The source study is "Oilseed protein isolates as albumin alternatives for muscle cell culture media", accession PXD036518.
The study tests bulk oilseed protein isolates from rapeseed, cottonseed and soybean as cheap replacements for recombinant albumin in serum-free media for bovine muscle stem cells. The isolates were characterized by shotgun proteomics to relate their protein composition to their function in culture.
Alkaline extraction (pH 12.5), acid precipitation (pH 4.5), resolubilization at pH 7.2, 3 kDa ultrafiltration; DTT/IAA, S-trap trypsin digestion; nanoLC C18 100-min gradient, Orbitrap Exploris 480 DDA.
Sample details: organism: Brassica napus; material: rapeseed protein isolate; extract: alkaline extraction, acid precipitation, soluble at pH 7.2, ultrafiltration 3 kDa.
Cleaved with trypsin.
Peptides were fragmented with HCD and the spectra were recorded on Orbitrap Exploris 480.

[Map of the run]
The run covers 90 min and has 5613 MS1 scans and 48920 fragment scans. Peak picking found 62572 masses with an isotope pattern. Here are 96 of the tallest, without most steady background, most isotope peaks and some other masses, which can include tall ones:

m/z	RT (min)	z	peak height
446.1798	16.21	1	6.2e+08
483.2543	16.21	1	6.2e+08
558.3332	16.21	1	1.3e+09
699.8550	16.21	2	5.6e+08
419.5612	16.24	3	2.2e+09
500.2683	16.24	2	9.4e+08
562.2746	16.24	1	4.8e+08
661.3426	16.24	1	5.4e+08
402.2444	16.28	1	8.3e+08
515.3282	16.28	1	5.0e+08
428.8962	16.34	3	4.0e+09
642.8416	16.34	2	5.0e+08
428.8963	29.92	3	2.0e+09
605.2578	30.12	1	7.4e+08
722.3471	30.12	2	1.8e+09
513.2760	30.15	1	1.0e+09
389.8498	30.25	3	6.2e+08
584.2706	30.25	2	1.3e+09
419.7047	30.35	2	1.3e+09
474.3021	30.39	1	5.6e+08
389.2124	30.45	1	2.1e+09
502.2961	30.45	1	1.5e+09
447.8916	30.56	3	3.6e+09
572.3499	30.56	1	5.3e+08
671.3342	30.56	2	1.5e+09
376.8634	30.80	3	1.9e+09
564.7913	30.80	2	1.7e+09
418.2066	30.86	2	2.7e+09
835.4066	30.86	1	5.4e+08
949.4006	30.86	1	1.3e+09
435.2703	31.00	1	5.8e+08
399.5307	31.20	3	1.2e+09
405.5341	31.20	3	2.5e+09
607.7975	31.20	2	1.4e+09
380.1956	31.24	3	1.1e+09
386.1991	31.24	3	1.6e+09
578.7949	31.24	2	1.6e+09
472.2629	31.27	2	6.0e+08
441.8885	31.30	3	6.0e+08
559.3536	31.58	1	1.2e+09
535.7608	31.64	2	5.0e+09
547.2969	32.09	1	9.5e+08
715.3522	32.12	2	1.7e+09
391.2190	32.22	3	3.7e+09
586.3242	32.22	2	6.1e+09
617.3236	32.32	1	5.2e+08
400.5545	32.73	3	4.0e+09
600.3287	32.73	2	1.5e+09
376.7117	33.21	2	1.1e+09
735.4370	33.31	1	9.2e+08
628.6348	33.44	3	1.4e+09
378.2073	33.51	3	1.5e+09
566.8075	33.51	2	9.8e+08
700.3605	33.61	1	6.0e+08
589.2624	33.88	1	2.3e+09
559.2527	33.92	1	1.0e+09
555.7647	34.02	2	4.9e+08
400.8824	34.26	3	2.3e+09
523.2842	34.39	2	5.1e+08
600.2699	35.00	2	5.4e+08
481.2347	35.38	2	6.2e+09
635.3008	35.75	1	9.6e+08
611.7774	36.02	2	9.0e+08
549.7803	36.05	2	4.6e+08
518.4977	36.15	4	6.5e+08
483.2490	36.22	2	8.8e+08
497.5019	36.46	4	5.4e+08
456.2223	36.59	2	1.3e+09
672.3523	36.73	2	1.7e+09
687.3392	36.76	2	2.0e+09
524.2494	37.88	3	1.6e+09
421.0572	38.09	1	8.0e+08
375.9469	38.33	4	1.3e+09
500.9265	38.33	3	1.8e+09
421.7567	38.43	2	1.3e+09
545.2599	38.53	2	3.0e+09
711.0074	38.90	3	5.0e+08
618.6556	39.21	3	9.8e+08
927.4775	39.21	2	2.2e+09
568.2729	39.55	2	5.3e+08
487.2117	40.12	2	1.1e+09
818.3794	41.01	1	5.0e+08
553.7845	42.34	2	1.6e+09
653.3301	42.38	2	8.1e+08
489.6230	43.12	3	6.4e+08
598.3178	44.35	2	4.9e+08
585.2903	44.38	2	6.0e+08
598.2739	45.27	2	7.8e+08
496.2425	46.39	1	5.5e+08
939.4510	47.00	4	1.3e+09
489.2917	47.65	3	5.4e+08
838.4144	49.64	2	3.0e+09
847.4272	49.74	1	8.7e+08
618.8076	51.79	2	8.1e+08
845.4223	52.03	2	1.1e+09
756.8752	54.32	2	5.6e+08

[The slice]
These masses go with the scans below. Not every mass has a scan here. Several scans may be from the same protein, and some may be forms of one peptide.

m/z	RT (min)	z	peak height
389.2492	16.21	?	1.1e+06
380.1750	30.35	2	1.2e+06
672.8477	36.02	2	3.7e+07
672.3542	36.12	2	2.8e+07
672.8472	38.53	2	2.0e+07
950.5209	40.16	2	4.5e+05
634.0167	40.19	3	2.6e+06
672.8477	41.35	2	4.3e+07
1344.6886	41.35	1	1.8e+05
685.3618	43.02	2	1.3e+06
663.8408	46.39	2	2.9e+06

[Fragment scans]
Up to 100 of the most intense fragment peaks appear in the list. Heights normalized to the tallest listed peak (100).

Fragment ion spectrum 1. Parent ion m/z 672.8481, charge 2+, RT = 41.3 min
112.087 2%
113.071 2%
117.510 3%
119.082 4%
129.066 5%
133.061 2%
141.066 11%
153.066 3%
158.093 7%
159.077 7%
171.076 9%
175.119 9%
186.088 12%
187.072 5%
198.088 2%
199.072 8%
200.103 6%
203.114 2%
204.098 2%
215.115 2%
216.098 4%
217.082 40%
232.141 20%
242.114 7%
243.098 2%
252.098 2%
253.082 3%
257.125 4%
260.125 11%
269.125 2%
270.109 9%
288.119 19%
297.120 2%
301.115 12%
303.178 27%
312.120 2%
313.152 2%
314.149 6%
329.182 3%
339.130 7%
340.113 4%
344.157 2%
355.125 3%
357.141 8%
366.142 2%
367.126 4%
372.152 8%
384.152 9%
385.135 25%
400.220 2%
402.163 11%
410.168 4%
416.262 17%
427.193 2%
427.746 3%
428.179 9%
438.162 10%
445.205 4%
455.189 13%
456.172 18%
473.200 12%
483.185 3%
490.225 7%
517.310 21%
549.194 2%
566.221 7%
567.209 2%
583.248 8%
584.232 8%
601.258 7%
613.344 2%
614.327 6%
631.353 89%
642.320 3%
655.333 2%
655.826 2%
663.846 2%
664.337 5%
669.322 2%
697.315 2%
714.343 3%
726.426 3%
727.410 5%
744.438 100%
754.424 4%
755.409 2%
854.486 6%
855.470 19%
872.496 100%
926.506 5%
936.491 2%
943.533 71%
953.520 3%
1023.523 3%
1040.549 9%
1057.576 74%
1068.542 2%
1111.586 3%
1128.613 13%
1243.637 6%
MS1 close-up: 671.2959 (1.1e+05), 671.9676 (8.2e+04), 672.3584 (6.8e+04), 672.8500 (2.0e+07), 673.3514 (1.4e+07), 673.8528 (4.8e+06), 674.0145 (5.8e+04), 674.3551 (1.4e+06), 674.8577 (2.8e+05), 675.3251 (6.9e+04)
First choice: TN[Deamidated]ANAQINTLAGR, probability 99%
Source protein: Cruciferin (CRUA, P11090) (or a close relative)
Annotated peaks:
y1+ +R 175.119
y2+ +G 232.141
y3+ +A 303.178
y4+ +L 416.262
y5+ +T 517.310
y6+ +N 631.353
y7+ +I 744.438
y8+ +Q 872.496
y9+ +A 943.533
y10+ +N 1057.576
y11+ +A 1128.613
y12+ +N[Deamidated] 1243.637
b2+ +TN[Deamidated] 217.082
b3+ +A 288.119
b4+ +N 402.163
b5+ +A 473.200
b6+ +Q 601.258
b7+ +I 714.343
y1-NH3+ 158.093
y2-NH3+ 215.115
y6-H2O+ 613.344
y6-NH3+ 614.327
y7-H2O+ 726.426
y7-NH3+ 727.410
y8-H2O+ 854.486
y8-NH3+ 855.470
y8-H2O++ 427.746
y9-NH3+ 926.506
y10-NH3+ 1040.549
y11-NH3+ 1111.586
b2-H2O+ 199.072
b3-H2O+ 270.109
b4-H2O+ 384.152
b4-NH3+ 385.135
b5-H2O+ 455.189
b5-NH3+ 456.172
b6-H2O+ 583.248
b6-NH3+ 584.232
b7-NH3+ 697.315
a3+ 260.125
a5+ 445.205
precursor-H2O++ 663.846
precursor-NH3++ 664.337
int AG 129.066
int N[Deamidated]A-CO 159.077
int AN 186.088
int N[Deamidated]A 187.072
int NT-H2O 198.088
int AQ 200.103
int NT 216.098
int ANA 257.125
int N[Deamidated]AN 301.115
int NAQ 314.149
int INT 329.182
int N[Deamidated]ANA 372.152
int NTLA 400.220
immonium R-NH3 112.087

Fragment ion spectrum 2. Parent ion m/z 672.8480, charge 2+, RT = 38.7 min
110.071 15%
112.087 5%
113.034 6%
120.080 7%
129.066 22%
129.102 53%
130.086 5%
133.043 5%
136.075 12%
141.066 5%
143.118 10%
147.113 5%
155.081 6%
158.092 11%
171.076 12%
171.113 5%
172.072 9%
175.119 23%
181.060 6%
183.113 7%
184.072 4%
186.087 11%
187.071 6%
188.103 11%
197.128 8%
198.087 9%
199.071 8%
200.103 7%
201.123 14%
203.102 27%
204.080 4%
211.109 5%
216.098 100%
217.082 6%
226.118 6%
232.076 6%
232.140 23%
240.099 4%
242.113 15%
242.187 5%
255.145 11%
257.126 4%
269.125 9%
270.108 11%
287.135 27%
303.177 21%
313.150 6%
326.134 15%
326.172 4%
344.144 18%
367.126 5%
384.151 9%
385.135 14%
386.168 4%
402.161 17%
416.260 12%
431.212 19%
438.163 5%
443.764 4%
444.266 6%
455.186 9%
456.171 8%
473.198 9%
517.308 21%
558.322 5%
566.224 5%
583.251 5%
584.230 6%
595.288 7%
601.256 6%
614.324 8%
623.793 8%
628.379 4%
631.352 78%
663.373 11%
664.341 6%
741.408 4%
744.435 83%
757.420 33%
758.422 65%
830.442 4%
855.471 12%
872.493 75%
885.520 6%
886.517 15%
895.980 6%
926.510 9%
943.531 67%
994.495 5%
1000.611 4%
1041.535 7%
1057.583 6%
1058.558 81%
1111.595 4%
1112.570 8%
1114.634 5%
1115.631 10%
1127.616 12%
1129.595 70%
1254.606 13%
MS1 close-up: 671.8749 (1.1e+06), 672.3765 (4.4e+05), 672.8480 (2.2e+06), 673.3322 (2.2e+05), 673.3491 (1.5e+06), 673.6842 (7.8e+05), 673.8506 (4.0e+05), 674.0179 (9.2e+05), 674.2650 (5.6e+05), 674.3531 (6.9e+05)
Same precursor as scan 1, but 3 min earlier. A modification may sit on another residue here, which would move the fragments between the two sites. The peaks in common include scan 1's y2+, y3+, y4+, y5+, y6+, y7+, y8+ and y9+.
First choice: TNAN[Deamidated]AQINTLAGR, probability 99%
Source protein: Cruciferin (CRUA, P11090) (or a close relative)
Annotated peaks:
y1+ +R 175.119
y2+ +G 232.140
y3+ +A 303.177
y4+ +L 416.260
y5+ +T 517.308
y6+ +N 631.352
y7+ +I 744.435
y8+ +Q 872.493
y9+ +A 943.531
y10+ +N[Deamidated] 1058.558
y11+ +A 1129.595
b2+ +TN 216.098
b3+ +A 287.135
b4+ +N[Deamidated] 402.161
b5+ +A 473.198
b6+ +Q 601.256
y1-NH3+ 158.092
y6-NH3+ 614.324
y8-NH3+ 855.471
y9-NH3+ 926.510
y10-NH3+ 1041.535
y11-NH3+ 1112.570
b2-H2O+ 198.087
b2-NH3+ 199.071
b3-H2O+ 269.125
b3-NH3+ 270.108
b4-H2O+ 384.151
b4-NH3+ 385.135
b5-H2O+ 455.186
b5-NH3+ 456.171
b6-H2O+ 583.251
b6-NH3+ 584.230
a2+ 188.103
int AG 129.066
int NA 186.087
int AN[Deamidated] 187.071
int AQ 200.103
int AN[Deamidated]AQ 386.168
immonium R-NH3 112.087

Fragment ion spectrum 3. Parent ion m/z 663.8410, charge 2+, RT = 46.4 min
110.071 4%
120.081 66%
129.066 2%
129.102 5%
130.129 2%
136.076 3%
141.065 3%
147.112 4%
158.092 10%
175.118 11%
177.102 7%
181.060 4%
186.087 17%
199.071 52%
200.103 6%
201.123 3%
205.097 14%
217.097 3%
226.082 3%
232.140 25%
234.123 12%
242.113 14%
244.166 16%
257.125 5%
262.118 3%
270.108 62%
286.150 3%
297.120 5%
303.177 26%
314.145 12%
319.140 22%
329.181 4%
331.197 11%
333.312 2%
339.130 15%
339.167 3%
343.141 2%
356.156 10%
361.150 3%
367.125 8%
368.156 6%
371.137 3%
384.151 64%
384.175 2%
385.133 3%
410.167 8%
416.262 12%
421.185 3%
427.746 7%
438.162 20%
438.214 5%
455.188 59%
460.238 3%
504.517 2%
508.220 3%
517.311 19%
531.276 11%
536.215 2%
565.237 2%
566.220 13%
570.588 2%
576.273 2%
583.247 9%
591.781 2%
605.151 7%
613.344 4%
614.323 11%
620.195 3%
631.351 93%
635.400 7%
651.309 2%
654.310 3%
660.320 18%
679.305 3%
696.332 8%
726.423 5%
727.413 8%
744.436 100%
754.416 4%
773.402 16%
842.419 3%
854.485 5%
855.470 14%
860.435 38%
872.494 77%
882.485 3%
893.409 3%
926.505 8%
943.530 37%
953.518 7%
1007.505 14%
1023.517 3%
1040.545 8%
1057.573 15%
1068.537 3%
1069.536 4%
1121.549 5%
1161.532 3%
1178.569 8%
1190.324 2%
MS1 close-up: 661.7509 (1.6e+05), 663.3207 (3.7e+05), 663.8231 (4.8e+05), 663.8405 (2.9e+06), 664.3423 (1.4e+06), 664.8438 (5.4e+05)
Relative to scan 2, the neutral mass is about 18.01 Da lighter. Shared peaks include scan 2's y2+, y3+, y4+, y5+, y6+, y7+, y8+ and y9+. Moved by the same mass: that scan's b4+ to 384.151, b5+ to 455.188, b6+ to 583.247.
First choice: TN[Ammonia-loss]ANAQINTLAGR, probability 75%
Source protein: Cruciferin (CRUA, P11090) (or a close relative), if the peptide is right
Annotated peaks:
y1+ +R 175.118
y2+ +G 232.140
y3+ +A 303.177
y4+ +L 416.262
y5+ +T 517.311
y6+ +N 631.351
y7+ +I 744.436
y8+ +Q 872.494
y9+ +A 943.530
y10+ +N 1057.573
b2+ +TN[Ammonia-loss] 199.071
b3+ +A 270.108
b4+ +N 384.151
b5+ +A 455.188
b6+ +Q 583.247
b7+ +I 696.332
y1-NH3+ 158.092
y3-NH3+ 286.150
y6-H2O+ 613.344
y6-NH3+ 614.323
y7-H2O+ 726.423
y7-NH3+ 727.413
y8-H2O+ 854.485
y8-NH3+ 855.470
y8-H2O++ 427.746
y9-NH3+ 926.505
y10-NH3+ 1040.545
b2-H2O+ 181.060
b4-NH3+ 367.125
b5-NH3+ 438.162
b6-H2O+ 565.237
b6-NH3+ 566.220
b7-NH3+ 679.305
b9-H2O+ 893.409
a3+ 242.113
a4+ 356.156
int AG 129.066
int AN 186.087
int AQ 200.103
int ANA 257.125
int NAQ 314.145
int INT 329.181

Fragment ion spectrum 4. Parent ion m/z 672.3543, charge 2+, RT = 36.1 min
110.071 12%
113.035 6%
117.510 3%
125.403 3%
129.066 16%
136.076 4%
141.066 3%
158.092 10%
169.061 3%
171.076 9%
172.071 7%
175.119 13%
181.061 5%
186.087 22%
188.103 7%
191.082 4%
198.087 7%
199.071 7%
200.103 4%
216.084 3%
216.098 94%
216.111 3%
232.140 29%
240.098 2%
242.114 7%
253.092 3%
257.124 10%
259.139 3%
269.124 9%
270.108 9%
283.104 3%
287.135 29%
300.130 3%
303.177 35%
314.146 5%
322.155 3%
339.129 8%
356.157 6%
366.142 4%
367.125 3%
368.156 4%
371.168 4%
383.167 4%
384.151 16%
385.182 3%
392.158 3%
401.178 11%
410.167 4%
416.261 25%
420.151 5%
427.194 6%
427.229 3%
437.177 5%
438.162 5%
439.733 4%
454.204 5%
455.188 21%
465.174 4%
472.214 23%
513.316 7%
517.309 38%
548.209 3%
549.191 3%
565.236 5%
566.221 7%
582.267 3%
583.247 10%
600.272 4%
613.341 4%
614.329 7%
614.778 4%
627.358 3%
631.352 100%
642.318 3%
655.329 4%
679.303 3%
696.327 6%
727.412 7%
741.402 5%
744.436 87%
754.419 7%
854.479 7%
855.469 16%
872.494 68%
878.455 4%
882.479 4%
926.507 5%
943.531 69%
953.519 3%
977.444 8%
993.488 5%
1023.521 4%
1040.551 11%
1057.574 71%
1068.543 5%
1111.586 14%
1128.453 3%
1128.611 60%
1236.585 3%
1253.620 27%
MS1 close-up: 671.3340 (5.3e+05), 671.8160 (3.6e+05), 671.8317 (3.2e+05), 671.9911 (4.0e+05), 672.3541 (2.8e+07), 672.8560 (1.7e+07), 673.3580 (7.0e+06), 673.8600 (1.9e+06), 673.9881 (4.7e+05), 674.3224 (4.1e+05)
Compared with scan 2, the neutral mass is about 0.99 Da lighter. The peaks in common include that scan's y2+, y3+, y4+, y5+, y6+, y7+, y8+ and y9+. Shifted by that mass: that scan's b4+ to 401.178, b5+ to 472.214, b6+ to 600.272, y10+ to 1057.574, y11+ to 1128.611.
First choice: TNANAQINTLAGR, probability 99%
Source protein: Cruciferin (CRUA, P11090) (or a close relative)
Annotated peaks:
y1+ +R 175.119
y2+ +G 232.140
y3+ +A 303.177
y4+ +L 416.261
y5+ +T 517.309
y6+ +N 631.352
y7+ +I 744.436
y8+ +Q 872.494
y9+ +A 943.531
y10+ +N 1057.574
y11+ +A 1128.611
b2+ +TN 216.098
b3+ +A 287.135
b4+ +N 401.178
b5+ +A 472.214
b6+ +Q 600.272
y1-NH3+ 158.092
y6-H2O+ 613.341
y6-NH3+ 614.329
y7-NH3+ 727.412
y8-H2O+ 854.479
y8-NH3+ 855.469
y9-NH3+ 926.507
y10-NH3+ 1040.551
y11-NH3+ 1111.586
b2-H2O+ 198.087
b2-NH3+ 199.071
b3-H2O+ 269.124
b3-NH3+ 270.108
b4-H2O+ 383.167
b4-NH3+ 384.151
b5-H2O+ 454.204
b5-NH3+ 455.188
b6-H2O+ 582.267
b6-NH3+ 583.247
b7-NH3+ 696.327
b10-H2O+ 1023.521
a2+ 188.103
a3+ 259.139
int AG 129.066
int NA 186.087
int AQ 200.103
int ANA 257.124
int NAN 300.130
int NAQ 314.146
int NANA 371.168
int ANAQ 385.182
int NAQI 427.229

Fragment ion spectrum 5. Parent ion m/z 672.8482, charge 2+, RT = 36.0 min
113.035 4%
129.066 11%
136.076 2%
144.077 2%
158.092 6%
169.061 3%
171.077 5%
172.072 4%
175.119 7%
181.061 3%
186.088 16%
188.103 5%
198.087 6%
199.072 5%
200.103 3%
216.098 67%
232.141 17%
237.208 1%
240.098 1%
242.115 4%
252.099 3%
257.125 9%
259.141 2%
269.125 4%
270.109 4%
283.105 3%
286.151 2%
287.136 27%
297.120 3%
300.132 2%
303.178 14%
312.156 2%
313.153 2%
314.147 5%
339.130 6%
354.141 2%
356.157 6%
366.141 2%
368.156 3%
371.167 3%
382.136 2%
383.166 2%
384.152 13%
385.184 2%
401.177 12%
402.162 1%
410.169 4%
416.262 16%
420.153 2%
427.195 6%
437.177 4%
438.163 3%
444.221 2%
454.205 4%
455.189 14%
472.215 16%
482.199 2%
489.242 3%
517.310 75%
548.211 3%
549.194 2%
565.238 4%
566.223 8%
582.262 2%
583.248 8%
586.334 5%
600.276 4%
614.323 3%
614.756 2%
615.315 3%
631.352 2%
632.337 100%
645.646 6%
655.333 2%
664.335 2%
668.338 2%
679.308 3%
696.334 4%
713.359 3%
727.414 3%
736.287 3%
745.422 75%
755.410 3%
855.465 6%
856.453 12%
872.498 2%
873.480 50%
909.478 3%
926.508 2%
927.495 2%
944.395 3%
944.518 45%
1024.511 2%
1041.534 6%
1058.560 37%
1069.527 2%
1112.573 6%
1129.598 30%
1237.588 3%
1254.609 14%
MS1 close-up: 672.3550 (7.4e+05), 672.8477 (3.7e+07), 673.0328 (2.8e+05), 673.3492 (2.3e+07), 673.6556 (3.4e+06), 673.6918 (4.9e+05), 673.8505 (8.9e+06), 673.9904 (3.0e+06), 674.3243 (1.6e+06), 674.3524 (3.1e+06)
The same precursor as scan 1, but 5 min earlier. A modification may sit on another residue here, which would move the fragments between the two sites. Recurring here: that scan's y1+, y2+, y3+, y4+ and y5+.
First choice: TNANAQIN[Deamidated]TLAGR, probability 99%
Source protein: Cruciferin (CRUA, P11090) (or a close relative)
Annotated peaks:
y1+ +R 175.119
y2+ +G 232.141
y3+ +A 303.178
y4+ +L 416.262
y5+ +T 517.310
y6+ +N[Deamidated] 632.337
y7+ +I 745.422
y8+ +Q 873.480
y9+ +A 944.518
y10+ +N 1058.560
y11+ +A 1129.598
b2+ +TN 216.098
b3+ +A 287.136
b4+ +N 401.177
b5+ +A 472.215
b6+ +Q 600.276
b7+ +I 713.359
y1-NH3+ 158.092
y3-NH3+ 286.151
y6-H2O+ 614.323
y6-NH3+ 615.315
y7-H2O+ 727.414
y8-H2O+ 855.465
y8-NH3+ 856.453
y9-H2O+ 926.508
y9-NH3+ 927.495
y10-NH3+ 1041.534
y11-NH3+ 1112.573
b2-H2O+ 198.087
b2-NH3+ 199.072
b3-H2O+ 269.125
b3-NH3+ 270.109
b4-H2O+ 383.166
b4-NH3+ 384.152
b5-H2O+ 454.205
b5-NH3+ 455.189
b6-H2O+ 582.262
b6-NH3+ 583.248
b7-NH3+ 696.334
b10-H2O+ 1024.511
a2+ 188.103
a3+ 259.141
a5+ 444.221
precursor-NH3++ 664.335
int AG 129.066
int NA 186.088
int AQ 200.103
int ANA 257.125
int NAN 300.132
int NAQ 314.147
int NANA 371.167
int ANAQ 385.184

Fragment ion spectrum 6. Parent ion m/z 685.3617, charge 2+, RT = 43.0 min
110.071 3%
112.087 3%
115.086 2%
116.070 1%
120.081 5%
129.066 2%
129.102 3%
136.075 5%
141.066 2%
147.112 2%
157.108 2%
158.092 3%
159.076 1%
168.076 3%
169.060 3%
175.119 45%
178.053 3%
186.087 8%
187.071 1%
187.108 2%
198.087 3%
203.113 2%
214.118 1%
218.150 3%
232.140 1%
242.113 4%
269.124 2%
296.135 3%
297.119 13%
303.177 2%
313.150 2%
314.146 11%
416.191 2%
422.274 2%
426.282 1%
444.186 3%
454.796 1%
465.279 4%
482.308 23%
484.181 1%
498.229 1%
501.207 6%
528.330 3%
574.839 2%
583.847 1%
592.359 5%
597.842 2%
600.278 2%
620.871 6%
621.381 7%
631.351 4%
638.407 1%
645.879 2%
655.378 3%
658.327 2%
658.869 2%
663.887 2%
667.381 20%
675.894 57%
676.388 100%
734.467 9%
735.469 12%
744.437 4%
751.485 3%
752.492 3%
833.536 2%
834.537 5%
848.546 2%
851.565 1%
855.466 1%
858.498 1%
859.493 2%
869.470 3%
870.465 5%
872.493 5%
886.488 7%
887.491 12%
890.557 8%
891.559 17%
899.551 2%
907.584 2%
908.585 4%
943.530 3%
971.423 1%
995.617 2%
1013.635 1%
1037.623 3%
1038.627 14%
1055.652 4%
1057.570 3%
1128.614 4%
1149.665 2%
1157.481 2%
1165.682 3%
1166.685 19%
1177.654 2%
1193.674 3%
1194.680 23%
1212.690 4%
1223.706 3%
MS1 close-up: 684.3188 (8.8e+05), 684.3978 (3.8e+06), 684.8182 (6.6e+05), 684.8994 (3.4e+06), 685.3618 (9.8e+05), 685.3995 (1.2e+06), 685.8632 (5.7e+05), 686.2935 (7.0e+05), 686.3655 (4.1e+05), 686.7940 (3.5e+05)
First choice: [Delta:H(2)C(2)]-TNANAQINTLAGR, probability 40%
Source protein: Cruciferin (CRUA, P11090) (or a close relative), if the peptide is right
Annotated peaks:
y1+ +R 175.119
y2+ +G 232.140
y3+ +A 303.177
y6+ +NTL 631.351
y7+ +I 744.437
y8+ +Q 872.493
y9+ +A 943.530
y10+ +N 1057.570
y11+ +A 1128.614
b2+ +[Delta:H(2)C(2)]-TN 242.113
b3+ +A 313.150
b5+ +NA 498.229
y1-H2O+ 157.108
y1-NH3+ 158.092
y8-NH3+ 855.466
a2+ 214.118
immonium R-NH3 112.087

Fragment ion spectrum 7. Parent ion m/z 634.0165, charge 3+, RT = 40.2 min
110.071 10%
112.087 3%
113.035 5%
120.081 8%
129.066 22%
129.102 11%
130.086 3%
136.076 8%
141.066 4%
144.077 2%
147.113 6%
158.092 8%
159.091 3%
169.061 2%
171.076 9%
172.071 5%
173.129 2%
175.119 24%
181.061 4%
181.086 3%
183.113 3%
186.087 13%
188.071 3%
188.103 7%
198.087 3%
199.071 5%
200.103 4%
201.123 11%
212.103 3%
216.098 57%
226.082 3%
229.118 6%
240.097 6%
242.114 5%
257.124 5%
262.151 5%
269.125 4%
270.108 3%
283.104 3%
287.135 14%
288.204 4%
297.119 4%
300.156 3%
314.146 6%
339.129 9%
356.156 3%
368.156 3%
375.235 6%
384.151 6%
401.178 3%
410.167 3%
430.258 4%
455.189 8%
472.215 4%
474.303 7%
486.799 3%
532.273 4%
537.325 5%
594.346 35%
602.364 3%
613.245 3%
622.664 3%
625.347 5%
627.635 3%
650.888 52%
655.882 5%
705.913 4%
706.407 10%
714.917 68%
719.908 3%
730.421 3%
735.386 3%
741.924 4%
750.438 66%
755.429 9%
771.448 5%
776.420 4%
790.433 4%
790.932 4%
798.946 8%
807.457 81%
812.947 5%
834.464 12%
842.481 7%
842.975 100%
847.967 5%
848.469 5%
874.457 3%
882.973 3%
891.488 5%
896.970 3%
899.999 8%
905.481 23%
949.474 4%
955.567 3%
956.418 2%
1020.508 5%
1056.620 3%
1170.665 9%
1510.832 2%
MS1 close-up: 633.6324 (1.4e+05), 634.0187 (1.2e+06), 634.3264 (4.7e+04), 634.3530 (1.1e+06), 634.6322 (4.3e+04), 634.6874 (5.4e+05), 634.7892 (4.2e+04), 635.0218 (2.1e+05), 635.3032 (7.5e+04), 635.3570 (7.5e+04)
Against scan 4, this peptide measures about 556.33 Da heavier. Recurring here: scan 4's b2+, b3+, b4+, b5+ and y1+.
First choice: TNANAQINTLAGRTSVLR, probability 99%
Source protein: Cruciferin (CRUA, P11090) (or a close relative)
Annotated peaks:
y1+ +R 175.119
y2+ +L 288.204
y4+ +SV 474.303
y8++ 430.258
y9++ +L 486.799
y10++ +T 537.325
y11++ +N 594.346
y12++ +I 650.888
y13++ +Q 714.917
y14++ +A 750.438
y15++ +N 807.457
y16++ +A 842.975
y17++ +N 899.999
b2+ +TN 216.098
b3+ +A 287.135
b4+ +N 401.178
b5+ +A 472.215
y1-NH3+ 158.092
y7-NH3+ 771.448
y8-NH3+ 842.481
y9-NH3+ 955.567
y10-NH3+ 1056.620
y11-NH3+ 1170.665
y13-H2O++ 705.913
y13-NH3++ 706.407
y14-NH3++ 741.924
y15-NH3++ 798.946
y16-NH3++ 834.464
y17-NH3++ 891.488
b2-H2O+ 198.087
b2-NH3+ 199.071
b3-H2O+ 269.125
b3-NH3+ 270.108
b4-NH3+ 384.151
b5-NH3+ 455.189
a2+ 188.103
int AG 129.066
int NA 186.087
int AQ 200.103
int ANA 257.124
int NAQ 314.146
immonium R-NH3 112.087

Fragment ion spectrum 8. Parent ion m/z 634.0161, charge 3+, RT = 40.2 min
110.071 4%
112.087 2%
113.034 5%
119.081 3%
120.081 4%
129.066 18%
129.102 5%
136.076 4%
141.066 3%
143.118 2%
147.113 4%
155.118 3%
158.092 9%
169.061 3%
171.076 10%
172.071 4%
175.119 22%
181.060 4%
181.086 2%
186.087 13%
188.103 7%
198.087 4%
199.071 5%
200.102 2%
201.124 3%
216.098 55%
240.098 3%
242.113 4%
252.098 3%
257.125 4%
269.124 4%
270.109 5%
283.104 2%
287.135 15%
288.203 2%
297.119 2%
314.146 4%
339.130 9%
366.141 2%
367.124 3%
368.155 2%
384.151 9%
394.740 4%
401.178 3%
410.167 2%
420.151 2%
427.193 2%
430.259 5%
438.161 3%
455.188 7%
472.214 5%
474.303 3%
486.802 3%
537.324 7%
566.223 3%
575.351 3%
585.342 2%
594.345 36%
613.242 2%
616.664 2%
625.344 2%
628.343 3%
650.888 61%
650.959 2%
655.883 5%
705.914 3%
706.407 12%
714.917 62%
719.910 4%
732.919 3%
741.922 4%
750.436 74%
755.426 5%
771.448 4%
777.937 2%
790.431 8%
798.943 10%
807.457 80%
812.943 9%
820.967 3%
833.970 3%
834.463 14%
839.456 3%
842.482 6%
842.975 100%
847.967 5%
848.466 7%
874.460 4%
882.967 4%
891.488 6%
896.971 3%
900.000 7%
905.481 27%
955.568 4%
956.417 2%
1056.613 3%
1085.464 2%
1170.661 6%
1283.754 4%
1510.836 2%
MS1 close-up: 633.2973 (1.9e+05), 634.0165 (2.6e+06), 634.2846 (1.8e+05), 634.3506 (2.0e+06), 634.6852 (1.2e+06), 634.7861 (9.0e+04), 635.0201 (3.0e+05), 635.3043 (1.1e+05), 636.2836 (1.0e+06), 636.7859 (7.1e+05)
Same precursor as scan 7 and at about the same time. Shared peaks include scan 7's y10++, y11++, y12++, y13++, y14++, y15++, y16++ and y17++.
First choice: TNANAQINTLAGRTSVLR, probability 99%
Source protein: Cruciferin (CRUA, P11090) (or a close relative)
Annotated peaks:
y1+ +R 175.119
y2+ +L 288.203
y4+ +SV 474.303
y5+ +T 575.351
y7++ +GR 394.740
y8++ +A 430.259
y9++ +L 486.802
y10++ +T 537.324
y11++ +N 594.345
y12++ +I 650.888
y13++ +Q 714.917
y14++ +A 750.436
y15++ +N 807.457
y16++ +A 842.975
y17++ +N 900.000
b2+ +TN 216.098
b3+ +A 287.135
b4+ +N 401.178
b5+ +A 472.214
y1-NH3+ 158.092
y7-NH3+ 771.448
y8-NH3+ 842.482
y9-NH3+ 955.568
y10-NH3+ 1056.613
y11-NH3+ 1170.661
y11-H2O++ 585.342
y13-H2O++ 705.914
y13-NH3++ 706.407
y14-NH3++ 741.922
y15-NH3++ 798.943
y16-H2O++ 833.970
y16-NH3++ 834.463
y17-NH3++ 891.488
b2-H2O+ 198.087
b2-NH3+ 199.071
b3-H2O+ 269.124
b3-NH3+ 270.109
b4-NH3+ 384.151
b5-NH3+ 455.188
a2+ 188.103
precursor-NH3+++ 628.343
int AG 129.066
int NA 186.087
int AQ 200.102
int ANA 257.125
int NAQ 314.146
immonium R-NH3 112.087

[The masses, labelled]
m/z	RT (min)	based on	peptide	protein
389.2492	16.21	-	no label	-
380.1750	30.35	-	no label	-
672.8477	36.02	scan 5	TNANAQIN[Deamidated]TLAGR	CRUA (or a close relative)
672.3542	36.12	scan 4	TNANAQINTLAGR	CRUA (or a close relative)
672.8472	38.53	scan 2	TNAN[Deamidated]AQINTLAGR	CRUA (or a close relative)
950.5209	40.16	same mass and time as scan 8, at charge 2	TNANAQINTLAGRTSVLR	CRUA (or a close relative)
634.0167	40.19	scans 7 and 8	TNANAQINTLAGRTSVLR	CRUA (or a close relative)
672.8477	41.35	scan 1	TN[Deamidated]ANAQINTLAGR	CRUA (or a close relative)
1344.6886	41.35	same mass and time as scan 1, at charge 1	TN[Deamidated]ANAQINTLAGR	CRUA (or a close relative)
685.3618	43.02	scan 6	[Delta:H(2)C(2)]-TNANAQINTLAGR (only a guess)	CRUA (or a close relative), if the peptide is right
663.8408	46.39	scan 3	TN[Ammonia-loss]ANAQINTLAGR (uncertain)	CRUA (or a close relative), if the peptide is right

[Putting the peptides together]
- Scans 1, 2, 4, 5, 7 and 8: 2 peptides of Cruciferin (CRUA, P11090). These scans cover residues 424-441 of its 488 residues. Each could also come from a close relative. Scans 3 and 6 may belong here too.